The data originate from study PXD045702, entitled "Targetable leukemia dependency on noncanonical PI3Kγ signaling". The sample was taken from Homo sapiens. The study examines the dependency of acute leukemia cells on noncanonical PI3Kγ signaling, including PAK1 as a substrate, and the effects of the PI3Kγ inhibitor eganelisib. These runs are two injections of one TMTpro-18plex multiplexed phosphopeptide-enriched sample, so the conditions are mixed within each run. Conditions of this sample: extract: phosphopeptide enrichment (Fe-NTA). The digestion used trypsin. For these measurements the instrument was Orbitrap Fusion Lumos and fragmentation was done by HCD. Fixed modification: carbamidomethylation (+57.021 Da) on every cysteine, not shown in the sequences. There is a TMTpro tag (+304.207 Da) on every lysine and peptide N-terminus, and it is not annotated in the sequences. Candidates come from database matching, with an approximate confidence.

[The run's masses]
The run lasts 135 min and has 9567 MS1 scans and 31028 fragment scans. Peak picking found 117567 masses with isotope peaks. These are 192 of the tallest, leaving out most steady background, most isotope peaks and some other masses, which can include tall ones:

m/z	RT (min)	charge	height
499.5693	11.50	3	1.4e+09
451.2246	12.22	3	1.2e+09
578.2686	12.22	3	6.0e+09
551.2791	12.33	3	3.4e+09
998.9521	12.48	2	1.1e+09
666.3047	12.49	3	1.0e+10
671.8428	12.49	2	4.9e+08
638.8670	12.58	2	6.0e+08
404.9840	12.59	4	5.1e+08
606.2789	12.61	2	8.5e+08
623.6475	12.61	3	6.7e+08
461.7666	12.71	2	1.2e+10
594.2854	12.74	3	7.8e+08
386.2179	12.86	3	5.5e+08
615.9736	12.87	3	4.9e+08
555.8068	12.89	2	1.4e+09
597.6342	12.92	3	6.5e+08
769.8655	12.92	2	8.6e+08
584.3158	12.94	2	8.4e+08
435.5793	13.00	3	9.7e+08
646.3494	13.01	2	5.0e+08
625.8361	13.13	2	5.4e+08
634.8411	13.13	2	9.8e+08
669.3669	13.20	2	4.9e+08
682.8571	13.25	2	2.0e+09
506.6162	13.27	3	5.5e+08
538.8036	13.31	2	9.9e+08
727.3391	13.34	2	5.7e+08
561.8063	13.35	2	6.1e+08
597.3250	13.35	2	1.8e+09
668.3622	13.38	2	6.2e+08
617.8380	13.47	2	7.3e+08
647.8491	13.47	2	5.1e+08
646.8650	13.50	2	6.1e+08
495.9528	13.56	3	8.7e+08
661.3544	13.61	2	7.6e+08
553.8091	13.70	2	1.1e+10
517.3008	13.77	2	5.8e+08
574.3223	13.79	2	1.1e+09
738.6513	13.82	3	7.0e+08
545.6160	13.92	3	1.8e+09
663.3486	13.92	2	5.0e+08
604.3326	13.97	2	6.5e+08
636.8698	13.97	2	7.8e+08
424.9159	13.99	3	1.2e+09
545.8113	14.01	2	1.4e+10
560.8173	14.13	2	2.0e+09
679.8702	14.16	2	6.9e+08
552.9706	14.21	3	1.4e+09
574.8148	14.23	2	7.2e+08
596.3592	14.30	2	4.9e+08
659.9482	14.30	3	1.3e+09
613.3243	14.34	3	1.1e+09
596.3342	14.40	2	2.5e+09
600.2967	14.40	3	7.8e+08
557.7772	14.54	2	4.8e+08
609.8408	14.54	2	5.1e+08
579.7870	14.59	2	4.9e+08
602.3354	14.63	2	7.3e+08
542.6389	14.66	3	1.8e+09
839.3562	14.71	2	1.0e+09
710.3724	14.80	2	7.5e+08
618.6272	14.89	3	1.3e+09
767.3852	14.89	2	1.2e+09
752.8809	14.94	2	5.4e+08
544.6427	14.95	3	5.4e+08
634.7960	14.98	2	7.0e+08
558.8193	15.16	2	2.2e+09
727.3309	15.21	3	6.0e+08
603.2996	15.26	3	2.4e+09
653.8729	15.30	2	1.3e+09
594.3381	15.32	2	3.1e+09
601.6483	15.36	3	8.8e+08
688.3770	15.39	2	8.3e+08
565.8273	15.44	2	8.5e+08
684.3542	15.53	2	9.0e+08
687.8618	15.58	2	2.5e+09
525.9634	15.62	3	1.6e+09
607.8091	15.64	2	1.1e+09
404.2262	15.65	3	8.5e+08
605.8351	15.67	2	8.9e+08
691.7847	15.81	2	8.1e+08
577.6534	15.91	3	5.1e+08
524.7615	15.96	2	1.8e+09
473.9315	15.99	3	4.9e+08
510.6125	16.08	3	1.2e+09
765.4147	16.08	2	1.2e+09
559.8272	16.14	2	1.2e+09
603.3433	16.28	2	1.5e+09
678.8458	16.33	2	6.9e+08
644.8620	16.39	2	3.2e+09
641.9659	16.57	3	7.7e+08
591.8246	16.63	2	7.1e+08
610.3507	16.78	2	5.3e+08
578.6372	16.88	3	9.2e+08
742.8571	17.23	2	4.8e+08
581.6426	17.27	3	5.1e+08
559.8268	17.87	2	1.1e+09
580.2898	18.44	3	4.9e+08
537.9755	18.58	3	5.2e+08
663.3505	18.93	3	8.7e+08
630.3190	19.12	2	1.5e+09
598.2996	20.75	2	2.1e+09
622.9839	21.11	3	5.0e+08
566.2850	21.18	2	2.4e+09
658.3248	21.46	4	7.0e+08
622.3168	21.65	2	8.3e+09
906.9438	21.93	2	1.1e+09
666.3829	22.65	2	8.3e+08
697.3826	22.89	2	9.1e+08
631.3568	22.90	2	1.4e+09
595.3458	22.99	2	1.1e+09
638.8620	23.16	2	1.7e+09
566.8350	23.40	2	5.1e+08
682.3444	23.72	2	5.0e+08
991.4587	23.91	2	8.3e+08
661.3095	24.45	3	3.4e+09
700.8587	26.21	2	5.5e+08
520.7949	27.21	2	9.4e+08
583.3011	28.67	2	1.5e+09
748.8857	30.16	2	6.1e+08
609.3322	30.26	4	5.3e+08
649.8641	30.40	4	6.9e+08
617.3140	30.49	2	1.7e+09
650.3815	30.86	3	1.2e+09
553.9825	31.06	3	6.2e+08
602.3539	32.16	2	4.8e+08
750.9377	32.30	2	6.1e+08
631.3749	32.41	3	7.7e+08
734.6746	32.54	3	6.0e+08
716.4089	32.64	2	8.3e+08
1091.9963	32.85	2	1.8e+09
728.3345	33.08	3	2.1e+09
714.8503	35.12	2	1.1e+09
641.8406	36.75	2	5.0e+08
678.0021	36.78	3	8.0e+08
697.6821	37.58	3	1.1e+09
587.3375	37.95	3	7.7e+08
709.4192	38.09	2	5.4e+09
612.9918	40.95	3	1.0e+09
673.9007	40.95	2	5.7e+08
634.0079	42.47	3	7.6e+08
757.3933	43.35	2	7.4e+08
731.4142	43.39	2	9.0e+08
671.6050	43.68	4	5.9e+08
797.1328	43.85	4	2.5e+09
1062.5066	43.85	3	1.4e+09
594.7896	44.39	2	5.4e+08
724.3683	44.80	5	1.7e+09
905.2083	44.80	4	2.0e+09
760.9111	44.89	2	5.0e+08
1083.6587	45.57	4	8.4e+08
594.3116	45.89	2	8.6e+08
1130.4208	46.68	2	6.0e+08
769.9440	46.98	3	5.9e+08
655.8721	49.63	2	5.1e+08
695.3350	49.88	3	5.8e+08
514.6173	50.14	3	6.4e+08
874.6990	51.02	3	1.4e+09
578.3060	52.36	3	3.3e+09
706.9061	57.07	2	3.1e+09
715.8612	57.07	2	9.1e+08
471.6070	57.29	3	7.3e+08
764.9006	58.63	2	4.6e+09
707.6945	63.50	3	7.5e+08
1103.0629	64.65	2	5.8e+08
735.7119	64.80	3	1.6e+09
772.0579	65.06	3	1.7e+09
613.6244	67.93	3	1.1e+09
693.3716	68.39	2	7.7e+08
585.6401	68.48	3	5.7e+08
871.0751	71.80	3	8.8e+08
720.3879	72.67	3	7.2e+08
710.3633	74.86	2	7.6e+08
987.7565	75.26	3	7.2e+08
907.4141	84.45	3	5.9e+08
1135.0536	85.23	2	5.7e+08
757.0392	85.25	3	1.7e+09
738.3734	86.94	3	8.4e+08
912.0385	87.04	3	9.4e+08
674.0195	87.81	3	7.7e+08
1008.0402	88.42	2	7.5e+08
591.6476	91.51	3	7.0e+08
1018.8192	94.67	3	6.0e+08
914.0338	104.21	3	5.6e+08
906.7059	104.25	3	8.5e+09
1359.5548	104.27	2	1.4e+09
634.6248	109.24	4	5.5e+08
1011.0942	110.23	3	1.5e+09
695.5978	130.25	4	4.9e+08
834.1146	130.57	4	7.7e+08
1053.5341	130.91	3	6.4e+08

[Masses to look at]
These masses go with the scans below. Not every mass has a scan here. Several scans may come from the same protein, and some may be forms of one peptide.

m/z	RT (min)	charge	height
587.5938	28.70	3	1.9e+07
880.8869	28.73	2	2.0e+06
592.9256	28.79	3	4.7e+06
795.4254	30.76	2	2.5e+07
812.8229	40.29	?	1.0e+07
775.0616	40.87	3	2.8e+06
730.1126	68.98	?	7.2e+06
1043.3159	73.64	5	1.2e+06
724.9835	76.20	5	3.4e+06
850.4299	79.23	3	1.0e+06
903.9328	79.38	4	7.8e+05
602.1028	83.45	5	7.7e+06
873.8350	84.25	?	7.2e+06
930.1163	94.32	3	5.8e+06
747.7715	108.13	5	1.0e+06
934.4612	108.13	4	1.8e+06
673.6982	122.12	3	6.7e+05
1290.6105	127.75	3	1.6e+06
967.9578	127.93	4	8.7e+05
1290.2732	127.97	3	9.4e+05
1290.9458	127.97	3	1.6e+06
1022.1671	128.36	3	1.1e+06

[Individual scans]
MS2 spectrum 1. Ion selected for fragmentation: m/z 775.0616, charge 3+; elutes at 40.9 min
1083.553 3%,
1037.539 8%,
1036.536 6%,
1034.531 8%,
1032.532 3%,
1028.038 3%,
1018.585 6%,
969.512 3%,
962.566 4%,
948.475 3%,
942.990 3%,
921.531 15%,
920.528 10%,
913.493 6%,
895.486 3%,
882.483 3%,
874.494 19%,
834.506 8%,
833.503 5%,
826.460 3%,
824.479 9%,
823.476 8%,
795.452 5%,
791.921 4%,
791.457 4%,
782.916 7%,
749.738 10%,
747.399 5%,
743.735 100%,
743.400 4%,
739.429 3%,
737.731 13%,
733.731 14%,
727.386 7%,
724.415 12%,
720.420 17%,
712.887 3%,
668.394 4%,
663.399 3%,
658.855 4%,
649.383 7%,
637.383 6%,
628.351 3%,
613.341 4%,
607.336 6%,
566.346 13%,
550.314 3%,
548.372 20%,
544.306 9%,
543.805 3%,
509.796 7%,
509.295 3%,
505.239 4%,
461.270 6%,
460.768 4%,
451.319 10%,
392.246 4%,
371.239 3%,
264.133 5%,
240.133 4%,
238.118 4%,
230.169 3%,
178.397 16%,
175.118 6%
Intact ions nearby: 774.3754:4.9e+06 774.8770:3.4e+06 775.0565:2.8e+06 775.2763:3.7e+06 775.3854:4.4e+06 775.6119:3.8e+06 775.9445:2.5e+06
Putative IDs:
1. SGSALLQSQSS(+79.97)TEDPK, 0.25
2. SGSALLQS(+79.97)QSSTEDPK, 0.25
3. SGSALLQSQS(+79.97)STEDPK, 0.25
4. SGSALLQSQSST(+79.97)EDPK, 0.15
Positional isomers that this scan does not fully resolve.
Protein: E3 ubiquitin-protein ligase BRE1A (RNF20, Q5VTR2)
Fragment assignments under the best match:
392.246 → b1
451.319 → y1
548.372 → y2
607.336 → b4
663.399 → y3
720.420 → b5
833.503 → b6

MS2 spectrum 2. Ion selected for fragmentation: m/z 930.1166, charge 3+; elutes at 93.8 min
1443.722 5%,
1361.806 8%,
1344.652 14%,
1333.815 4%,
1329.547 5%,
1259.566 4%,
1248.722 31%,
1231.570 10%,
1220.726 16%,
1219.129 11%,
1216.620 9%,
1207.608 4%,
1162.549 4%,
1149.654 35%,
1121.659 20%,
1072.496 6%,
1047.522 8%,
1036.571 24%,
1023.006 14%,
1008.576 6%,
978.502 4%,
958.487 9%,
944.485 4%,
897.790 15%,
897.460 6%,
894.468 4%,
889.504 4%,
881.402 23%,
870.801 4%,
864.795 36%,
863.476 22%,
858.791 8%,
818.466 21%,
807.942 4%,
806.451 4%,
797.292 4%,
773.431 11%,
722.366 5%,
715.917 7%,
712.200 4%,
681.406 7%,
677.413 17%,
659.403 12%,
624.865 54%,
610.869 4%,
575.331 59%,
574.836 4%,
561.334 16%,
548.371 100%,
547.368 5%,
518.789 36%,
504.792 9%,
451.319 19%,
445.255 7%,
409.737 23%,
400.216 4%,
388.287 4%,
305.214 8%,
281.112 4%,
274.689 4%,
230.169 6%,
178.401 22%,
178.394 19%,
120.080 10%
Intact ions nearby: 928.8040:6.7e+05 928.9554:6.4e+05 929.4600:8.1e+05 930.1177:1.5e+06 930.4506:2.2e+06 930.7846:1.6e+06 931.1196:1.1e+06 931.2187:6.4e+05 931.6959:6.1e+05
Putative IDs:
1. RLEDAFIVIS(+79.97)DS(+79.97)DGEEPK, 0.99
Protein: BRCA1-A complex subunit RAP80 (UIMC1, Q96RL1)
Fragment assignments:
120.080 → Imm-F
274.689 → y2(2+)
305.214 → whole tag
409.737 → b4(2+)
445.255 → b5(2+)
451.319 → y1
518.789 → b6(2+)
548.371 → y2
575.331 → b7(2+)
624.865 → b8(2+)
659.403 → y3-H2O
677.413 → y3
681.406 → b9(2+)
715.917 → b10-H3PO4(2+)
773.431 → b11-H3PO4(2+)
806.451 → y4
818.466 → b4
863.476 → y5
889.504 → b5
897.460 → precursor-H3PO4(3+)
897.790 → precursor-H3PO4(3+)+i
978.502 → y6
1008.576 → a6
1036.571 → b6
1047.522 → y7-H3PO4
1121.659 → a7
1149.654 → b7
1162.549 → y8-H3PO4
1220.726 → a8
1248.722 → b8
1329.547 → y9-H3PO4
1333.815 → a9
1361.806 → b9

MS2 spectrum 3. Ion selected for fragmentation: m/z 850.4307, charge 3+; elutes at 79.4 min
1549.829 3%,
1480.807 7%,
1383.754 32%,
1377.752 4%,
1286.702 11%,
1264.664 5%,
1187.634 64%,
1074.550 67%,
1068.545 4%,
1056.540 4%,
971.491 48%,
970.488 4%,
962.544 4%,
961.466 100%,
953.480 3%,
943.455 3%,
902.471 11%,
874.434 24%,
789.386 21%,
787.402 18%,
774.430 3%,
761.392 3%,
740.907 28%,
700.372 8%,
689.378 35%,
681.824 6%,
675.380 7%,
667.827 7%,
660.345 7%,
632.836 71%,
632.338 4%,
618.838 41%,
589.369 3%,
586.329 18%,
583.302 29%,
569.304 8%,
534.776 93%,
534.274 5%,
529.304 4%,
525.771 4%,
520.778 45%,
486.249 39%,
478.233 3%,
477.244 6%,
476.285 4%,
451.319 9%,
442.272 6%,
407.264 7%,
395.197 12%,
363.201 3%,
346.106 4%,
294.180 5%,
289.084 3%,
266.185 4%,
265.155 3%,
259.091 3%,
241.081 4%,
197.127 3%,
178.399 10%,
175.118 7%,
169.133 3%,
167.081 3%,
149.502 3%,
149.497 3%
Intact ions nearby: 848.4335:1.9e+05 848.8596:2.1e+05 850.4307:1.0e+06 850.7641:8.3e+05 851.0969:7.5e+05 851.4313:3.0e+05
Putative IDs:
1. HSMEIS(+79.97)PPVLISSSNPTAAAR, 0.99
Protein: E3 ubiquitin-protein ligase SH3RF1 (SH3RF1, Q7Z6J0)
Fragment assignments:
169.133 → internal PV-CO
175.118 → y1
197.127 → internal PV
265.155 → b2(2+)
294.180 → internal PPV
395.197 → b4(2+)
407.264 → internal PPVL
442.272 → b1
486.249 → b6-H3PO4(2+)
529.304 → b2
534.776 → b7-H3PO4(2+)
569.304 → y6-NH3
583.302 → b8-H3PO4(2+)
586.329 → y6
632.836 → b9-H3PO4(2+)
660.345 → b3
681.824 → b9(2+)
689.378 → b10-H3PO4(2+)
700.372 → y7
740.907 → y15(2+)
761.392 → a4
787.402 → y8
789.386 → b4
874.434 → y9
902.471 → b5
943.455 → y10-H2O
961.466 → y10
971.491 → b6-H3PO4
1056.540 → y11-H2O
1068.545 → b7-H3PO4
1074.550 → y11
1187.634 → y12
1264.664 → b9-H3PO4
1286.702 → y13
1377.752 → b10-H3PO4
1383.754 → y14
1480.807 → y15
1549.829 → y16-H3PO4

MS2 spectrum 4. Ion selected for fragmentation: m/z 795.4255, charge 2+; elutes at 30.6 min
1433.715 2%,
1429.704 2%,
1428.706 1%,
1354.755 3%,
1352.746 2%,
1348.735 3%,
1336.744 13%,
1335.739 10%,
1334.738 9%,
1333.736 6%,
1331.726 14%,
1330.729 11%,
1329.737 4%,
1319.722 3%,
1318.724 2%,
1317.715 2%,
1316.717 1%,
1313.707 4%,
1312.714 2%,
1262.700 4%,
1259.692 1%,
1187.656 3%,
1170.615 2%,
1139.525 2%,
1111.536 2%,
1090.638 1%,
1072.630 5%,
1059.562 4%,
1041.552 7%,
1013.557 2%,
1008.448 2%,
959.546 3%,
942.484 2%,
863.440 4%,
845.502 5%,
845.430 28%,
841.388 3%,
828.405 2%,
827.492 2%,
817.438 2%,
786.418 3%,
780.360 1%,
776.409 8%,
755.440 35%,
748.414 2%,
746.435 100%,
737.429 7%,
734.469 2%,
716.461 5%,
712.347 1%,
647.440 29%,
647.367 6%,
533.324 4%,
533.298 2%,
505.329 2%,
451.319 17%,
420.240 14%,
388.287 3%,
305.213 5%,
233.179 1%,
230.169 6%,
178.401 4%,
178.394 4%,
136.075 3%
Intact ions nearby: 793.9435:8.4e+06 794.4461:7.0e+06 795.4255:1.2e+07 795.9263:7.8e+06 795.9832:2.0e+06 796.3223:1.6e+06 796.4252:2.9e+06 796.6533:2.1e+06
Putative IDs:
1. DLNES(+79.97)PVK, 0.99
Protein: BRCA1-A complex subunit RAP80 (UIMC1, Q96RL1)
Fragment assignments:
305.213 → whole tag
420.240 → b1
451.319 → y1
505.329 → a2
533.324 → b2
647.367 → b3
647.440 → y3
716.461 → y4-H3PO4
746.435 → precursor-H3PO4(2+)
748.414 → a4
776.409 → b4
786.418 → precursor-H2O(2+)
845.430 → b5-H3PO4
845.502 → y5-H3PO4
942.484 → b6-H3PO4
959.546 → y6-H3PO4
1041.552 → b7-H3PO4
1072.630 → y7-H3PO4
1111.536 → a7
1139.525 → b7
1170.615 → y7

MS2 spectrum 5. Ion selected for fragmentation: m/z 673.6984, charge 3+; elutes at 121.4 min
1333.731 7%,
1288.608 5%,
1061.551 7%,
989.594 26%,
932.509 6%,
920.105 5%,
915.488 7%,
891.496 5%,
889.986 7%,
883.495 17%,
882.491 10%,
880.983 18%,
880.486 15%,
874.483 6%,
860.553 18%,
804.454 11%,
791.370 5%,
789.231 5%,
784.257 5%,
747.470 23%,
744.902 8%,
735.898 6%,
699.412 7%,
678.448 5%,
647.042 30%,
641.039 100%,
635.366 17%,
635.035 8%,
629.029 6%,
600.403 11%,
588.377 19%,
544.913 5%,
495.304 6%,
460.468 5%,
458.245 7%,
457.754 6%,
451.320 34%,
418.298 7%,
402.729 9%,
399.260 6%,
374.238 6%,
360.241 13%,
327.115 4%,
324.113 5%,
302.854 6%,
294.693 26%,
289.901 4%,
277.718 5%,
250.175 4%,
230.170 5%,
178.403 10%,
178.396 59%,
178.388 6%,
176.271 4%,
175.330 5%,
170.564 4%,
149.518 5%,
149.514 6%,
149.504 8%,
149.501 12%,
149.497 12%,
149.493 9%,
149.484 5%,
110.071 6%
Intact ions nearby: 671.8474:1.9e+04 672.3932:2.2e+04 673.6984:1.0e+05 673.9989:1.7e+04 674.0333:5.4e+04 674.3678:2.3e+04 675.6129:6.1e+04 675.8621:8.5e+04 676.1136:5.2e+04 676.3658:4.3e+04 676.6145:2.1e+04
Putative IDs:
1. LLS(+79.97)FLEQSEHK, 0.99
Protein: BRCA1-A complex subunit RAP80 (UIMC1, Q96RL1)
Fragment assignments:
110.071 → Imm-H
294.693 → y2(2+)
402.729 → y4(2+)
418.298 → b1
451.320 → y1
457.754 → y5-H2O(2+)
458.245 → y5-NH3(2+)
588.377 → y2
600.403 → b3-H3PO4
641.039 → precursor-H3PO4(3+)
699.412 → y3-H2O
735.898 → b10-H3PO4(2+)
747.470 → b4-H3PO4
804.454 → y4
860.553 → b5-H3PO4
915.488 → y5-NH3
932.509 → y5
989.594 → b6-H3PO4
1061.551 → y6
1333.731 → b9-H3PO4

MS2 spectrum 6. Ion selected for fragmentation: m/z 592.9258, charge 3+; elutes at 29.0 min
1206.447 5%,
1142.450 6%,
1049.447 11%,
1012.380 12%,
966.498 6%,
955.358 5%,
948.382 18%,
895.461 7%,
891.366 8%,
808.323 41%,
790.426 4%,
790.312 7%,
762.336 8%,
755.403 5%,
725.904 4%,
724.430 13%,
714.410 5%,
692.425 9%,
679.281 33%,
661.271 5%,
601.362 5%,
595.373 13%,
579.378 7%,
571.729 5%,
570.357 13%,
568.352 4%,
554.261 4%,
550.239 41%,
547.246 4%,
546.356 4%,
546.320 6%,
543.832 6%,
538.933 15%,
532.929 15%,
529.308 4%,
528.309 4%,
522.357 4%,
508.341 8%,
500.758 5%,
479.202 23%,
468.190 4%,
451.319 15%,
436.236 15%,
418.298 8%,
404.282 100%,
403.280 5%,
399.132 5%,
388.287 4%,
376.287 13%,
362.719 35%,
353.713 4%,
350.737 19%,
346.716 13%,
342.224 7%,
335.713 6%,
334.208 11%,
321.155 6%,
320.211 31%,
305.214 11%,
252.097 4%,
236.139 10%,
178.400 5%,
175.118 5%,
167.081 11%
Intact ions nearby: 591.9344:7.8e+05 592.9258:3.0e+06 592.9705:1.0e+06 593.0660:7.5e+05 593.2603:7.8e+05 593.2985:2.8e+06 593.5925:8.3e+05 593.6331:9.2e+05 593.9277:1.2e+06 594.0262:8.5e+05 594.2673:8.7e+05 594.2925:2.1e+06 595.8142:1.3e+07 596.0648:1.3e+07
Putative IDs:
1. VPS(+79.97)PGM(+15.99)EEAGCSR, 0.99
Protein: BRCA1-A complex subunit RAP80 (UIMC1, Q96RL1)
Fragment assignments:
175.118 → y1
305.214 → whole tag
376.287 → a1
404.282 → b1
479.202 → y4
550.239 → y5
570.357 → b3-H3PO4
661.271 → y6-H2O
679.281 → y6
724.430 → b5-H3PO4
790.312 → y7-H2O
808.323 → y7
891.366 → y8-CH4SO
948.382 → y9-CH4SO
955.358 → y8
1012.380 → y9

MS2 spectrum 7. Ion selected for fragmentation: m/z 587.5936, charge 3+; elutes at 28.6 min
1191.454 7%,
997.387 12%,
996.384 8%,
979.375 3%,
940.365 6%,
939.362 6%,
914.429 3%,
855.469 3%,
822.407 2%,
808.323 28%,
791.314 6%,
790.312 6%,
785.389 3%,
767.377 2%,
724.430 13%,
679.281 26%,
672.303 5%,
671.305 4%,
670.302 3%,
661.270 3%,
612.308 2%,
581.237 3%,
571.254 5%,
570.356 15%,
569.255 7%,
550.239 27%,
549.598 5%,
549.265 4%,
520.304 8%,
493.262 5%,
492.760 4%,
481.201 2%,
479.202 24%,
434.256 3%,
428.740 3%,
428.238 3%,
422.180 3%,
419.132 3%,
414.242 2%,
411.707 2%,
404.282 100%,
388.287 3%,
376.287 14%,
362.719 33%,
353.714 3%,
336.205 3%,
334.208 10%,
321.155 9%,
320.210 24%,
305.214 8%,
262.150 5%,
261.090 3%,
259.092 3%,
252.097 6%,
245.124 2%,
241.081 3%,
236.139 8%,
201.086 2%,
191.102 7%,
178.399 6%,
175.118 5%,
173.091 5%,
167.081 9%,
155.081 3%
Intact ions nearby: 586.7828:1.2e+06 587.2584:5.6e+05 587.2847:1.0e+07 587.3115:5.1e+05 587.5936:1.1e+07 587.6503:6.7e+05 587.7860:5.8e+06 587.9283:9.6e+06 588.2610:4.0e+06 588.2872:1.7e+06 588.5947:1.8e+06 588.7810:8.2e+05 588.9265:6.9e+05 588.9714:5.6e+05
Compared with scan 6, the neutral mass is about 16.00 Da lighter. Shared peaks include that scan's b1, y1, y4, y5, y6 and y7. Moved by the same mass: that scan's y8 to 939.362, y9 to 996.384.
Putative IDs:
1. VPS(+79.97)PGMEEAGCSR, 0.99
Protein: BRCA1-A complex subunit RAP80 (UIMC1, Q96RL1)
Fragment assignments:
155.081 → internal PG
173.091 → internal EA-CO
175.118 → y1
201.086 → internal EA
241.081 → internal EE-H2O
245.124 → y2-NH3
259.092 → internal EE
261.090 → internal ME
262.150 → y2
305.214 → whole tag
376.287 → a1
404.282 → b1
419.132 → internal PS(+79.97)PG
422.180 → y3
479.202 → y4
550.239 → y5
570.356 → b3-H3PO4
661.270 → y6-H2O
679.281 → y6
724.430 → b5-H3PO4
790.312 → y7-H2O
791.314 → y7-H2O+i
808.323 → y7
822.407 → b5
855.469 → b6-H3PO4
939.362 → y8
940.365 → y8+i
996.384 → y9

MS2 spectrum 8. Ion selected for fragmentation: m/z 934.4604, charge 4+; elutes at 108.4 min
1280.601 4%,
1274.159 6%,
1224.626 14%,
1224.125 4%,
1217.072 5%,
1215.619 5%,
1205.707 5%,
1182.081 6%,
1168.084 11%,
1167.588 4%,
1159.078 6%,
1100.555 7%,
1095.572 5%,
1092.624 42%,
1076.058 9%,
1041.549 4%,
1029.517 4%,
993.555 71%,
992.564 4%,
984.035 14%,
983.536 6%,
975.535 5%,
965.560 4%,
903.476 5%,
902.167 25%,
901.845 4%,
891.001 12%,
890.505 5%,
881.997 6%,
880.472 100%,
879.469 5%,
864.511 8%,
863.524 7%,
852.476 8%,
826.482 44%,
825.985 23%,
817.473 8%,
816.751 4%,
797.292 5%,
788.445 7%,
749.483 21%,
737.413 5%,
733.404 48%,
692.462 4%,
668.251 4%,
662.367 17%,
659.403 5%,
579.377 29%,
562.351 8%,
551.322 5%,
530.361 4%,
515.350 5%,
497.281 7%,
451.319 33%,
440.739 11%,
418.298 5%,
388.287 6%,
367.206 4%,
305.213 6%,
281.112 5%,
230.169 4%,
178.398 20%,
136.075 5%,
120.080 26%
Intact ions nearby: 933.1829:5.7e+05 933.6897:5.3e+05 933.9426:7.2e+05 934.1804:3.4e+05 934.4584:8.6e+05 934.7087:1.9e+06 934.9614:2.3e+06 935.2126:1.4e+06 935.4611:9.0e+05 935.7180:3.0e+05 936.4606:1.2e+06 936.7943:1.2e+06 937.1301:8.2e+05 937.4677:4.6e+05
Putative IDs:
1. LEDAFIVIS(+79.97)DS(+79.97)DGEEPKEENGLQK, 0.99
Protein: BRCA1-A complex subunit RAP80 (UIMC1, Q96RL1)
Fragment assignments:
120.080 → Imm-F
305.213 → whole tag
418.298 → b1
451.319 → y1
530.361 → internal PK
562.351 → y2-NH3
579.377 → y2
659.403 → internal EPK
662.367 → b3
692.462 → y3
733.404 → b4
749.483 → y4
788.445 → internal EEPK
817.473 → y9-NH3(2+)
825.985 → y9(2+)
826.482 → y9(2+)+i
852.476 → a5
863.524 → y5
880.472 → b5
881.997 → y10-NH3(2+)
890.505 → y10(2+)
965.560 → a6
983.536 → y12(2+)
992.564 → y6
993.555 → b6
1092.624 → b7
1205.707 → b8

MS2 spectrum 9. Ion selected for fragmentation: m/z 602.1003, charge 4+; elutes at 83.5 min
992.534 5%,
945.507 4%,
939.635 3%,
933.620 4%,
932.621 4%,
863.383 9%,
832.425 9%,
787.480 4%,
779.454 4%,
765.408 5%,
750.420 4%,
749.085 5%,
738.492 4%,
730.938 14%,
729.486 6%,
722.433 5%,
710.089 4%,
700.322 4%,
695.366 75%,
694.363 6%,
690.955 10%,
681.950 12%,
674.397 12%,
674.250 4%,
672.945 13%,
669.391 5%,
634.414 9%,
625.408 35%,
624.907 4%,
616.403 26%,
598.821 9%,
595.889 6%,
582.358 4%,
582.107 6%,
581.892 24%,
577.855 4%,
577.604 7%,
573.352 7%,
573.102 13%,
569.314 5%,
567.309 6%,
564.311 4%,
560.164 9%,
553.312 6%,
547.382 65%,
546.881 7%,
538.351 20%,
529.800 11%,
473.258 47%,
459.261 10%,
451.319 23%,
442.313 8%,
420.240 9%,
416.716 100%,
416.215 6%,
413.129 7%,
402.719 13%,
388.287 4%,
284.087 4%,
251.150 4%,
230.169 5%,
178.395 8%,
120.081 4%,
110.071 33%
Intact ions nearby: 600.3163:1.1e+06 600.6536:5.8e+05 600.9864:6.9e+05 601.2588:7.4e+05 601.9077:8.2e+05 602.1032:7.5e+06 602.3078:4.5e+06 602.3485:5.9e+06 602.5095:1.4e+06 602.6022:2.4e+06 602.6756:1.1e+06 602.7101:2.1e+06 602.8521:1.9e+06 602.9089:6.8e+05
Putative IDs:
1. DFQHLISS(+79.97)PLKK, 0.95
Protein: Transcription termination factor 1 (TTF1, Q15361)
Fragment assignments:
110.071 → Imm-H
120.081 → Imm-F
251.150 → internal HL
416.716 → b4(2+)
420.240 → b1
442.313 → y2(2+)
451.319 → y1
473.258 → b5(2+)
529.800 → b6(2+)
547.382 → y4(2+)
564.311 → b7-H2O(2+)
567.309 → b2
577.604 → precursor-H3PO4(4+)
577.855 → precursor-H3PO4(4+)+i
581.892 → y5-H3PO4(2+)
625.408 → y6-H3PO4(2+)
674.397 → y6(2+)
681.950 → y7-H3PO4(2+)
695.366 → b3
730.938 → y7(2+)
738.492 → y8-H3PO4(2+)
787.480 → y8(2+)
832.425 → b4
945.507 → b5

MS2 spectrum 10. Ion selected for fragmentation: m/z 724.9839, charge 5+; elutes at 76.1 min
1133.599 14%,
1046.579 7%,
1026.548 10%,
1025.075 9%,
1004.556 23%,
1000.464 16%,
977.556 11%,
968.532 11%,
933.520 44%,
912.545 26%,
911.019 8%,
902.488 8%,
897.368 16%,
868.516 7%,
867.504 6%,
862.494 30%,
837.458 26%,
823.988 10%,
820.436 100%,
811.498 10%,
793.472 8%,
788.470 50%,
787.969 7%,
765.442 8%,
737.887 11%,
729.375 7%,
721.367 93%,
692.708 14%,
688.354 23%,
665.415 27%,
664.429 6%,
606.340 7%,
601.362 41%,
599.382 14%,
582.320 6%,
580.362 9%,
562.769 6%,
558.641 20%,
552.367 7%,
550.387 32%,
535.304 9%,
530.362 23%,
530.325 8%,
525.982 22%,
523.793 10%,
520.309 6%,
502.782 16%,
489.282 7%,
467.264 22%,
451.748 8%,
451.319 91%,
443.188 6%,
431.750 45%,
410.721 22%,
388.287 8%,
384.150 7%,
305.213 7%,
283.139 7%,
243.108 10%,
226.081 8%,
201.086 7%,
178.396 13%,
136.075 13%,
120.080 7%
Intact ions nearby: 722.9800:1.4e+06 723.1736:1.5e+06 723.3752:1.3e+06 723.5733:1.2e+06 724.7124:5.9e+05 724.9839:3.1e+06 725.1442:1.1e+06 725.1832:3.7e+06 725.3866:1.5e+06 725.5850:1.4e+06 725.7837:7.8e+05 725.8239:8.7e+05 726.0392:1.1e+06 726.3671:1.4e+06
Putative IDs:
1. TEADVLAENQVLDSSAPKS(+79.97)PSQDVK, 0.95
Protein: FMR1-interacting protein NUFIP1 (NUFIP1, Q9UHK0)
Fragment assignments:
201.086 → internal EA
243.108 → internal NQ
305.213 → whole tag
431.750 → y5-H2O(2+)
443.188 → internal AENQ
451.319 → y1
489.282 → y6(2+)
523.793 → y7-H3PO4(2+)
530.362 → internal PK
535.304 → b2
550.387 → y2
558.641 → y9(3+)
582.320 → y10(3+)
606.340 → b3
665.415 → y3
721.367 → b4
788.470 → y9-H3PO4(2+)
793.472 → y4
820.436 → b5
823.988 → y10-H3PO4(2+)
837.458 → y9(2+)
862.494 → y5-H2O
867.504 → y11-H3PO4(2+)
911.019 → y12-H3PO4(2+)
933.520 → b6
968.532 → y13-H3PO4(2+)
977.556 → y6
1004.556 → b7
1025.075 → y14-H3PO4(2+)
1046.579 → y7-H3PO4
1133.599 → b8

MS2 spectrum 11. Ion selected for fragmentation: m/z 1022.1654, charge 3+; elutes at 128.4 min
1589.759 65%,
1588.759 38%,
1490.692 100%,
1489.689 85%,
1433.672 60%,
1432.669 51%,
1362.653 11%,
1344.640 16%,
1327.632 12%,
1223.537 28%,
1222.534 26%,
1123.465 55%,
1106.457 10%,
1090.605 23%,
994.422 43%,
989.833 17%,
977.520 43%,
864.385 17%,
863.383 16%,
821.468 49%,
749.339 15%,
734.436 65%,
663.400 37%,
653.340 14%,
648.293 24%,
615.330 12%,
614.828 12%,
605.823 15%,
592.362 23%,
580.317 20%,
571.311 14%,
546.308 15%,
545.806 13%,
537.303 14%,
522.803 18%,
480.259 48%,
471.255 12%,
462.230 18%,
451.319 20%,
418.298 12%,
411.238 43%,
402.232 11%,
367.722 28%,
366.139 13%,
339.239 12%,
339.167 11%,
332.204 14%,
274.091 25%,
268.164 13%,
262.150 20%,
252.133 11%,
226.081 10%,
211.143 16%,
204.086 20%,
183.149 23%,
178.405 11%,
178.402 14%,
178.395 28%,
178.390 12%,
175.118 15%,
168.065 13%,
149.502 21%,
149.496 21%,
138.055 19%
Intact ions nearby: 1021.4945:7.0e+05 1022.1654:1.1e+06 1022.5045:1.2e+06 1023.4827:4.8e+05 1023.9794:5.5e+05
Putative IDs:
1. SSLAASS(+79.97)SLSSIVGPLVEMNTGEAESR with an M+1 precursor, 0.60
2. SSLAASSS(+79.97)LSSIVGPLVEMNTGEAESR with an M+1 precursor, 0.35
Positional isomers that this scan does not fully resolve.
Protein: E3 ubiquitin-protein ligase makorin-1 (MKRN1, Q9UHC7)
Fragment assignments under the best match:
175.118 → y1
183.149 → internal PL-CO
211.143 → internal PL
262.150 → y2
268.164 → internal GPL
462.230 → y4
592.362 → b3
648.293 → y6
663.400 → b4
734.436 → b5
749.339 → y7
821.468 → b6
863.383 → y8
864.385 → y8+i
977.520 → b8-H3PO4
994.422 → y9
1090.605 → b9-H3PO4
1123.465 → y10
1222.534 → y11
1223.537 → y11+i
1344.640 → b11-H2O
1362.653 → b11
1432.669 → y13
1433.672 → y13+i
1489.689 → y14
1490.692 → y14+i
1588.759 → y15
1589.759 → y15+i

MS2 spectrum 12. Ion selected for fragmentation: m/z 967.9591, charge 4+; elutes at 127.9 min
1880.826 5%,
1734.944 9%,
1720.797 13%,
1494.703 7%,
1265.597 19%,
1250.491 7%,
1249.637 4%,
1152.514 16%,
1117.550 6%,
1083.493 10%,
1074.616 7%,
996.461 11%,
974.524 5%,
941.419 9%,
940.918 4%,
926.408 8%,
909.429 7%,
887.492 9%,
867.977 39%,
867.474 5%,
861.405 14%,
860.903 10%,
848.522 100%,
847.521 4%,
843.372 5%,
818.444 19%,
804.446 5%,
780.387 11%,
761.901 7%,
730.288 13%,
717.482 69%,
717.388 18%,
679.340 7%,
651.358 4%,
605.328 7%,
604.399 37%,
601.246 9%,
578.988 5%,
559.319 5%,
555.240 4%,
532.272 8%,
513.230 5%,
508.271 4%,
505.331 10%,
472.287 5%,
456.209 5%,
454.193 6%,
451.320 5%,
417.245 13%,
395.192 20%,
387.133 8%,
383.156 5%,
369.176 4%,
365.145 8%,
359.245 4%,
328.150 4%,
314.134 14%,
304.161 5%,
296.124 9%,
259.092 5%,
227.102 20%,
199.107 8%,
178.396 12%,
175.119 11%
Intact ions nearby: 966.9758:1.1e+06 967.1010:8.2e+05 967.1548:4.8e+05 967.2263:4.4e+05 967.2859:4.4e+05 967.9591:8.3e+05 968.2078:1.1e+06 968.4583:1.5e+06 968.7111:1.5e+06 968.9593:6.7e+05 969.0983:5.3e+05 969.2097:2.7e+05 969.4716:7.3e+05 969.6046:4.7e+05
Putative IDs:
1. SLVLMPESSAEEITVCPETQLS(+79.97)SSETFDLER, 0.95
Protein: BRCA1-A complex subunit RAP80 (UIMC1, Q96RL1)
Fragment assignments:
175.119 → y1
199.107 → internal PE-CO
227.102 → internal PE
259.092 → internal EE
296.124 → internal PES-H2O
304.161 → y2
314.134 → internal PES
328.150 → internal PET
387.133 → internal CPE
417.245 → y3
456.209 → internal PETQ
505.331 → b2
532.272 → y4
601.246 → internal PESSAE
604.399 → b3
679.340 → y5
717.482 → b4
780.387 → y6
848.522 → b5
860.903 → y15-H3PO4(2+)
861.405 → y15-H3PO4(2+)+i
909.429 → y7
940.918 → y16-H3PO4(2+)
941.419 → y16-H3PO4(2+)+i
996.461 → y8
1074.616 → b7
1083.493 → y9
1152.514 → y10-H3PO4
1250.491 → y10
1265.597 → y11-H3PO4
1494.703 → y13-H3PO4
1720.797 → y15-H3PO4
1880.826 → y16-H3PO4

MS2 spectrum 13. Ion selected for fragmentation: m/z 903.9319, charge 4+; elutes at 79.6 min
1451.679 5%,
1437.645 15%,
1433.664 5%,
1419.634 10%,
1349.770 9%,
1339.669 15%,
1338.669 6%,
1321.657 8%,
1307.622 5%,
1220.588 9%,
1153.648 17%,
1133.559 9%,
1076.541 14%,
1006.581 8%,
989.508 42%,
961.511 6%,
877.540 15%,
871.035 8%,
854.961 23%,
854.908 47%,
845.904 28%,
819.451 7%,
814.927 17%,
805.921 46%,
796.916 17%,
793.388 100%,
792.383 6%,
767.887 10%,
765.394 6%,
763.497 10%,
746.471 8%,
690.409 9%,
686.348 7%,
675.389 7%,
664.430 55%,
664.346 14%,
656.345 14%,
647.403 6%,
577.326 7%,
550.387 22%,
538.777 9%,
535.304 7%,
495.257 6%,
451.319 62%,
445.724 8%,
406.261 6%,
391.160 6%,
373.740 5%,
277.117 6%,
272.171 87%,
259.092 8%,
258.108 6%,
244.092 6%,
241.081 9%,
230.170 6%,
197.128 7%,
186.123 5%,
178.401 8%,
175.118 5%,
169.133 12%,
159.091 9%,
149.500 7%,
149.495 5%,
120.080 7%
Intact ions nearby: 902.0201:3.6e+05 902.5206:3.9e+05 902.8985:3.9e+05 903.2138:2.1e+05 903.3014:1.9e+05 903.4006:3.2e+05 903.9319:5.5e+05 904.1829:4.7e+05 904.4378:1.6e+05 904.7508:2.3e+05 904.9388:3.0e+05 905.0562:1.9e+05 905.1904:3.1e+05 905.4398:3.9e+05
Putative IDs:
1. TEEEPVSGSSGSWDQS(+79.97)SQPVFENVNVK with an M+1 precursor, 0.50
2. TEEEPVSGSSGSWDQSS(+79.97)QPVFENVNVK with an M+1 precursor, 0.40
3. TEEEPVSGSSGS(+79.97)WDQSSQPVFENVNVK with an M+1 precursor, 0.10
Positional isomers that this scan does not fully resolve.
Protein: BRCA1-A complex subunit RAP80 (UIMC1, Q96RL1)
Fragment assignments under the best match:
120.080 → Imm-F
159.091 → Imm-W
169.133 → internal PV-CO
197.128 → internal PV
241.081 → internal EE-H2O
244.092 → internal DQ
259.092 → internal EE
277.117 → internal FE
373.740 → y4-NH3(2+)
391.160 → internal FEN
406.261 → b1
451.319 → y1
535.304 → b2
550.387 → y2
577.326 → y7(2+)
647.403 → y3-NH3
664.346 → b3
664.430 → y3
675.389 → y9(2+)
686.348 → internal PVFENV
746.471 → y4-NH3
763.497 → y4
765.394 → a4
793.388 → b4
877.540 → y5
961.511 → a6
989.508 → b6
1006.581 → y6
1076.541 → b7
1133.559 → b8
1153.648 → y7
1220.588 → b9
1307.622 → b10
1349.770 → y9
1433.664 → b12-H2O
1451.679 → b12

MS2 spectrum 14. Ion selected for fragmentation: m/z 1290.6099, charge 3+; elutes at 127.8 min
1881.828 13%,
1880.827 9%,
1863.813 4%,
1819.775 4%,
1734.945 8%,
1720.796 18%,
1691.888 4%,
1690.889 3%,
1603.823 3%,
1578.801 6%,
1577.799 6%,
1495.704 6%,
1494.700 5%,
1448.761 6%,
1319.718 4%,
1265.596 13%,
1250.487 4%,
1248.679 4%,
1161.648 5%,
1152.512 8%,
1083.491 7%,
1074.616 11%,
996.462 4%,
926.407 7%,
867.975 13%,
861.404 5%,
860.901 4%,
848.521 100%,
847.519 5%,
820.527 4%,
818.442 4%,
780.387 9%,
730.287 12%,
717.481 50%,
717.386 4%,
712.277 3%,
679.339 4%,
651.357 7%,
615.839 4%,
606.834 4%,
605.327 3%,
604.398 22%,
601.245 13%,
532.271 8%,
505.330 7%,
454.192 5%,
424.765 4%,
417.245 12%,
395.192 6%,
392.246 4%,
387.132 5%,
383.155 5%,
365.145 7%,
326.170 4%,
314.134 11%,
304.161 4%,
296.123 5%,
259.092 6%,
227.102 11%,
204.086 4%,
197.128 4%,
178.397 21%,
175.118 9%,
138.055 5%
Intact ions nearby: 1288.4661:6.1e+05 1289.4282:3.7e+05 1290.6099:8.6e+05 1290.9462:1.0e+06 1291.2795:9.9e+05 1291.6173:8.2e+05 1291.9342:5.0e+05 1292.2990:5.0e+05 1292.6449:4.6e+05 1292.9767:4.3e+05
Putative IDs:
1. SLVLMPESSAEEITVCPETQLS(+79.97)SSETFDLER with an M+1 precursor, 0.95
Protein: BRCA1-A complex subunit RAP80 (UIMC1, Q96RL1)
Fragment assignments:
175.118 → y1
227.102 → internal PE
259.092 → internal EE
296.123 → internal PES-H2O
304.161 → y2
314.134 → internal PES
387.132 → internal CPE
392.246 → b1
417.245 → y3
505.330 → b2
532.271 → y4
601.245 → internal PESSAE
604.398 → b3
679.339 → y5
717.481 → b4
780.387 → y6
820.527 → a5
848.521 → b5
860.901 → y15-H3PO4(2+)
861.404 → y15-H3PO4(2+)+i
996.462 → y8
1074.616 → b7
1083.491 → y9
1152.512 → y10-H3PO4
1161.648 → b8
1248.679 → b9
1250.487 → y10
1265.596 → y11-H3PO4
1319.718 → b10
1448.761 → b11
1494.700 → y13-H3PO4
1495.704 → y13-H3PO4+i
1577.799 → b12
1578.801 → b12+i
1690.889 → b13
1691.888 → b13+i
1720.796 → y15-H3PO4
1880.827 → y16-H3PO4
1881.828 → y16-H3PO4+i

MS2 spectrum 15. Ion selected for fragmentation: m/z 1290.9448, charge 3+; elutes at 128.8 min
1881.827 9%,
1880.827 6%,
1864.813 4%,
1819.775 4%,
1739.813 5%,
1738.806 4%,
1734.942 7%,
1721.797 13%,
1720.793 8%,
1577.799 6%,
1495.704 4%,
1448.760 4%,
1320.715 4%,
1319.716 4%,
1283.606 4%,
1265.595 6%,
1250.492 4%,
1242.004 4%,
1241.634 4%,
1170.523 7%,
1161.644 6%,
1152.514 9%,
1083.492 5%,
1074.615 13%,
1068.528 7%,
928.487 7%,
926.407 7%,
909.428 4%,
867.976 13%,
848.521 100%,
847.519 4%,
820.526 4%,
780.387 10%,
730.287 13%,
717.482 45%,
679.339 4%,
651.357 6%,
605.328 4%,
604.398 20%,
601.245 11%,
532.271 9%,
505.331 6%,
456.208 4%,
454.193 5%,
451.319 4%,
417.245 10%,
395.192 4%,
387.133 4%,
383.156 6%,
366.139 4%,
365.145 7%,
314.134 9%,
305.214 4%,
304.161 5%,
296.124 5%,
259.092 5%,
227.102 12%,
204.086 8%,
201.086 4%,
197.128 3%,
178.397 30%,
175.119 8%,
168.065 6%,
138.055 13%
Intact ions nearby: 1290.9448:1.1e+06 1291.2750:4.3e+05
Putative IDs:
1. SLVLMPESSAEEITVCPETQLS(+79.97)SSETFDLER with an M+2 precursor, 0.40
2. SLVLMPESSAEEIT(+79.97)VCPETQLSSSETFDLER with an M+2 precursor, 0.35
3. SLVLMPESSAEEITVCPET(+79.97)QLSSSETFDLER with an M+2 precursor, 0.20
Positional isomers that this scan does not fully resolve.
Protein: BRCA1-A complex subunit RAP80 (UIMC1, Q96RL1)
Fragment assignments under the best match:
175.119 → y1
201.086 → internal AE
227.102 → internal PE
259.092 → internal EE
296.124 → internal PES-H2O
304.161 → y2
305.214 → whole tag
314.134 → internal PES
387.133 → internal CPE
417.245 → y3
456.208 → internal PETQ
505.331 → b2
532.271 → y4
601.245 → internal PESSAE
604.398 → b3
679.339 → y5
717.482 → b4
780.387 → y6
820.526 → a5
848.521 → b5
909.428 → y7
1074.615 → b7
1083.492 → y9
1152.514 → y10-H3PO4
1161.644 → b8
1250.492 → y10
1265.595 → y11-H3PO4
1319.716 → b10
1320.715 → b10+i
1448.760 → b11
1577.799 → b12
1720.793 → y15-H3PO4
1721.797 → y15-H3PO4+i
1880.827 → y16-H3PO4
1881.827 → y16-H3PO4+i

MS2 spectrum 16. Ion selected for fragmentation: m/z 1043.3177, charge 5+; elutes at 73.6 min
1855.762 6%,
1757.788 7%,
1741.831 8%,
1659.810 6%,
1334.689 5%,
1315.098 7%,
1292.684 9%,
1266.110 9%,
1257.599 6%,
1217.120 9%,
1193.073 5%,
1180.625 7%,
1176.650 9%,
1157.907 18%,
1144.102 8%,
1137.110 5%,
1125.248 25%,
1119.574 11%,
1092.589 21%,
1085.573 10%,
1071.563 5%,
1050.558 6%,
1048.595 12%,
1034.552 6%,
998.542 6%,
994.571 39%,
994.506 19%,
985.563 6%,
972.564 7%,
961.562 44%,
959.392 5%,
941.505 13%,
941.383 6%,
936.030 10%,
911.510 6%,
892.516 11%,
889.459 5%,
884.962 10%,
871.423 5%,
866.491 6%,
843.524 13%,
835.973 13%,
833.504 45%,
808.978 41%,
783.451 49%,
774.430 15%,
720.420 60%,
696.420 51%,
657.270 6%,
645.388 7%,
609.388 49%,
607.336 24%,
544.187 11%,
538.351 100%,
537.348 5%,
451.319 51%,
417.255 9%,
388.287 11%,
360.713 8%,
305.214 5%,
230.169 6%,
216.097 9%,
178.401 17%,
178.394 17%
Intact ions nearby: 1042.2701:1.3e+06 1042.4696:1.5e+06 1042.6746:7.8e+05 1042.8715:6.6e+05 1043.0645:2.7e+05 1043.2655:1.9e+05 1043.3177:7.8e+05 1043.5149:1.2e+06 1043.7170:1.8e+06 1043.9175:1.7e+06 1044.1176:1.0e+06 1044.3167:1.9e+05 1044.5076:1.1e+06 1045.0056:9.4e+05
Putative IDs:
1. SGSALLQSQS(+79.97)S(+79.97)TEDPKDEPAELKPDSEDLSSQSSASK, 0.55
2. SGSALLQSQSS(+79.97)T(+79.97)EDPKDEPAELKPDSEDLSSQSSASK, 0.25
3. SGSALLQSQS(+79.97)ST(+79.97)EDPKDEPAELKPDSEDLSSQSSASK, 0.20
Positional isomers that this scan does not fully resolve.
Protein: E3 ubiquitin-protein ligase BRE1A (RNF20, Q5VTR2)
Fragment assignments under the best match:
216.097 → internal QS
305.214 → whole tag
451.319 → y1
538.351 → y2
544.187 → internal PDSED
607.336 → b4
609.388 → y3
645.388 → internal DPK
657.270 → internal PDSEDL
696.420 → y4
720.420 → b5
774.430 → internal EDPK
783.451 → y5
833.504 → b6
843.524 → internal PAELK
871.423 → y14(2+)
911.510 → y6
961.562 → b7
998.542 → y7
1048.595 → b8
1085.573 → y8
1157.907 → b23(3+)
1176.650 → b9
1193.073 → b16(2+)
1257.599 → b26(3+)
1266.110 → b18-H3PO4(2+)
1292.684 → y19(2+)
1315.098 → b18(2+)
1741.831 → y14
1757.788 → b14-H3PO4
1855.762 → b14

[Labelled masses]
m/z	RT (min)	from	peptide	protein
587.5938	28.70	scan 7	VPS(+79.97)PGMEEAGCSR	UIMC1
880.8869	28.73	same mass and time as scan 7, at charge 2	VPS(+79.97)PGMEEAGCSR	UIMC1
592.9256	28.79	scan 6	VPS(+79.97)PGM(+15.99)EEAGCSR	UIMC1
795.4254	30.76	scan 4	DLNES(+79.97)PVK	UIMC1
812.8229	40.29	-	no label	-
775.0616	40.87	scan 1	SGSALLQSQSS(+79.97)TEDPK (site uncertain)	RNF20
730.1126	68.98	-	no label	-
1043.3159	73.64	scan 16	SGSALLQSQS(+79.97)S(+79.97)TEDPKDEPAELKPDSEDLSSQSSASK (site uncertain)	RNF20
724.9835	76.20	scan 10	TEADVLAENQVLDSSAPKS(+79.97)PSQDVK	NUFIP1
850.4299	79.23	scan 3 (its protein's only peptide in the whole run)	HSMEIS(+79.97)PPVLISSSNPTAAAR	SH3RF1 (rests on one peptide)
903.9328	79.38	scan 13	TEEEPVSGSSGSWDQS(+79.97)SQPVFENVNVK with an M+1 precursor (site uncertain)	UIMC1
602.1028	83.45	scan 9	DFQHLISS(+79.97)PLKK	TTF1
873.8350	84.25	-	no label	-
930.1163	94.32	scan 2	RLEDAFIVIS(+79.97)DS(+79.97)DGEEPK	UIMC1
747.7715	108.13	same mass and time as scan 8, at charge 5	LEDAFIVIS(+79.97)DS(+79.97)DGEEPKEENGLQK	UIMC1
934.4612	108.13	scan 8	LEDAFIVIS(+79.97)DS(+79.97)DGEEPKEENGLQK	UIMC1
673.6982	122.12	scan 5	LLS(+79.97)FLEQSEHK	UIMC1
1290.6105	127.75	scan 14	SLVLMPESSAEEITVCPETQLS(+79.97)SSETFDLER with an M+1 precursor	UIMC1
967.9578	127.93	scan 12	SLVLMPESSAEEITVCPETQLS(+79.97)SSETFDLER	UIMC1
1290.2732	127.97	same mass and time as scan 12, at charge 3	SLVLMPESSAEEITVCPETQLS(+79.97)SSETFDLER	UIMC1
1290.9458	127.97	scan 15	SLVLMPESSAEEITVCPETQLS(+79.97)SSETFDLER with an M+2 precursor (site uncertain)	UIMC1
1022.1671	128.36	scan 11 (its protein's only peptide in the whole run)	SSLAASS(+79.97)SLSSIVGPLVEMNTGEAESR with an M+1 precursor (site uncertain)	MKRN1 (rests on one peptide)

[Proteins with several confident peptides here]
- Scans 1 and 16: 2 peptides of E3 ubiquitin-protein ligase BRE1A (RNF20, Q5VTR2). These scans cover residues 515-551 of its 975 residues.
- Scans 2, 4, 5, 6, 7, 8, 12, 13, 14 and 15: 7 peptides of BRCA1-A complex subunit RAP80 (UIMC1, Q96RL1). These scans cover residues 35-59, 189-215, 430-460, 625-635, 651-663 and 673-680 of its 719 residues.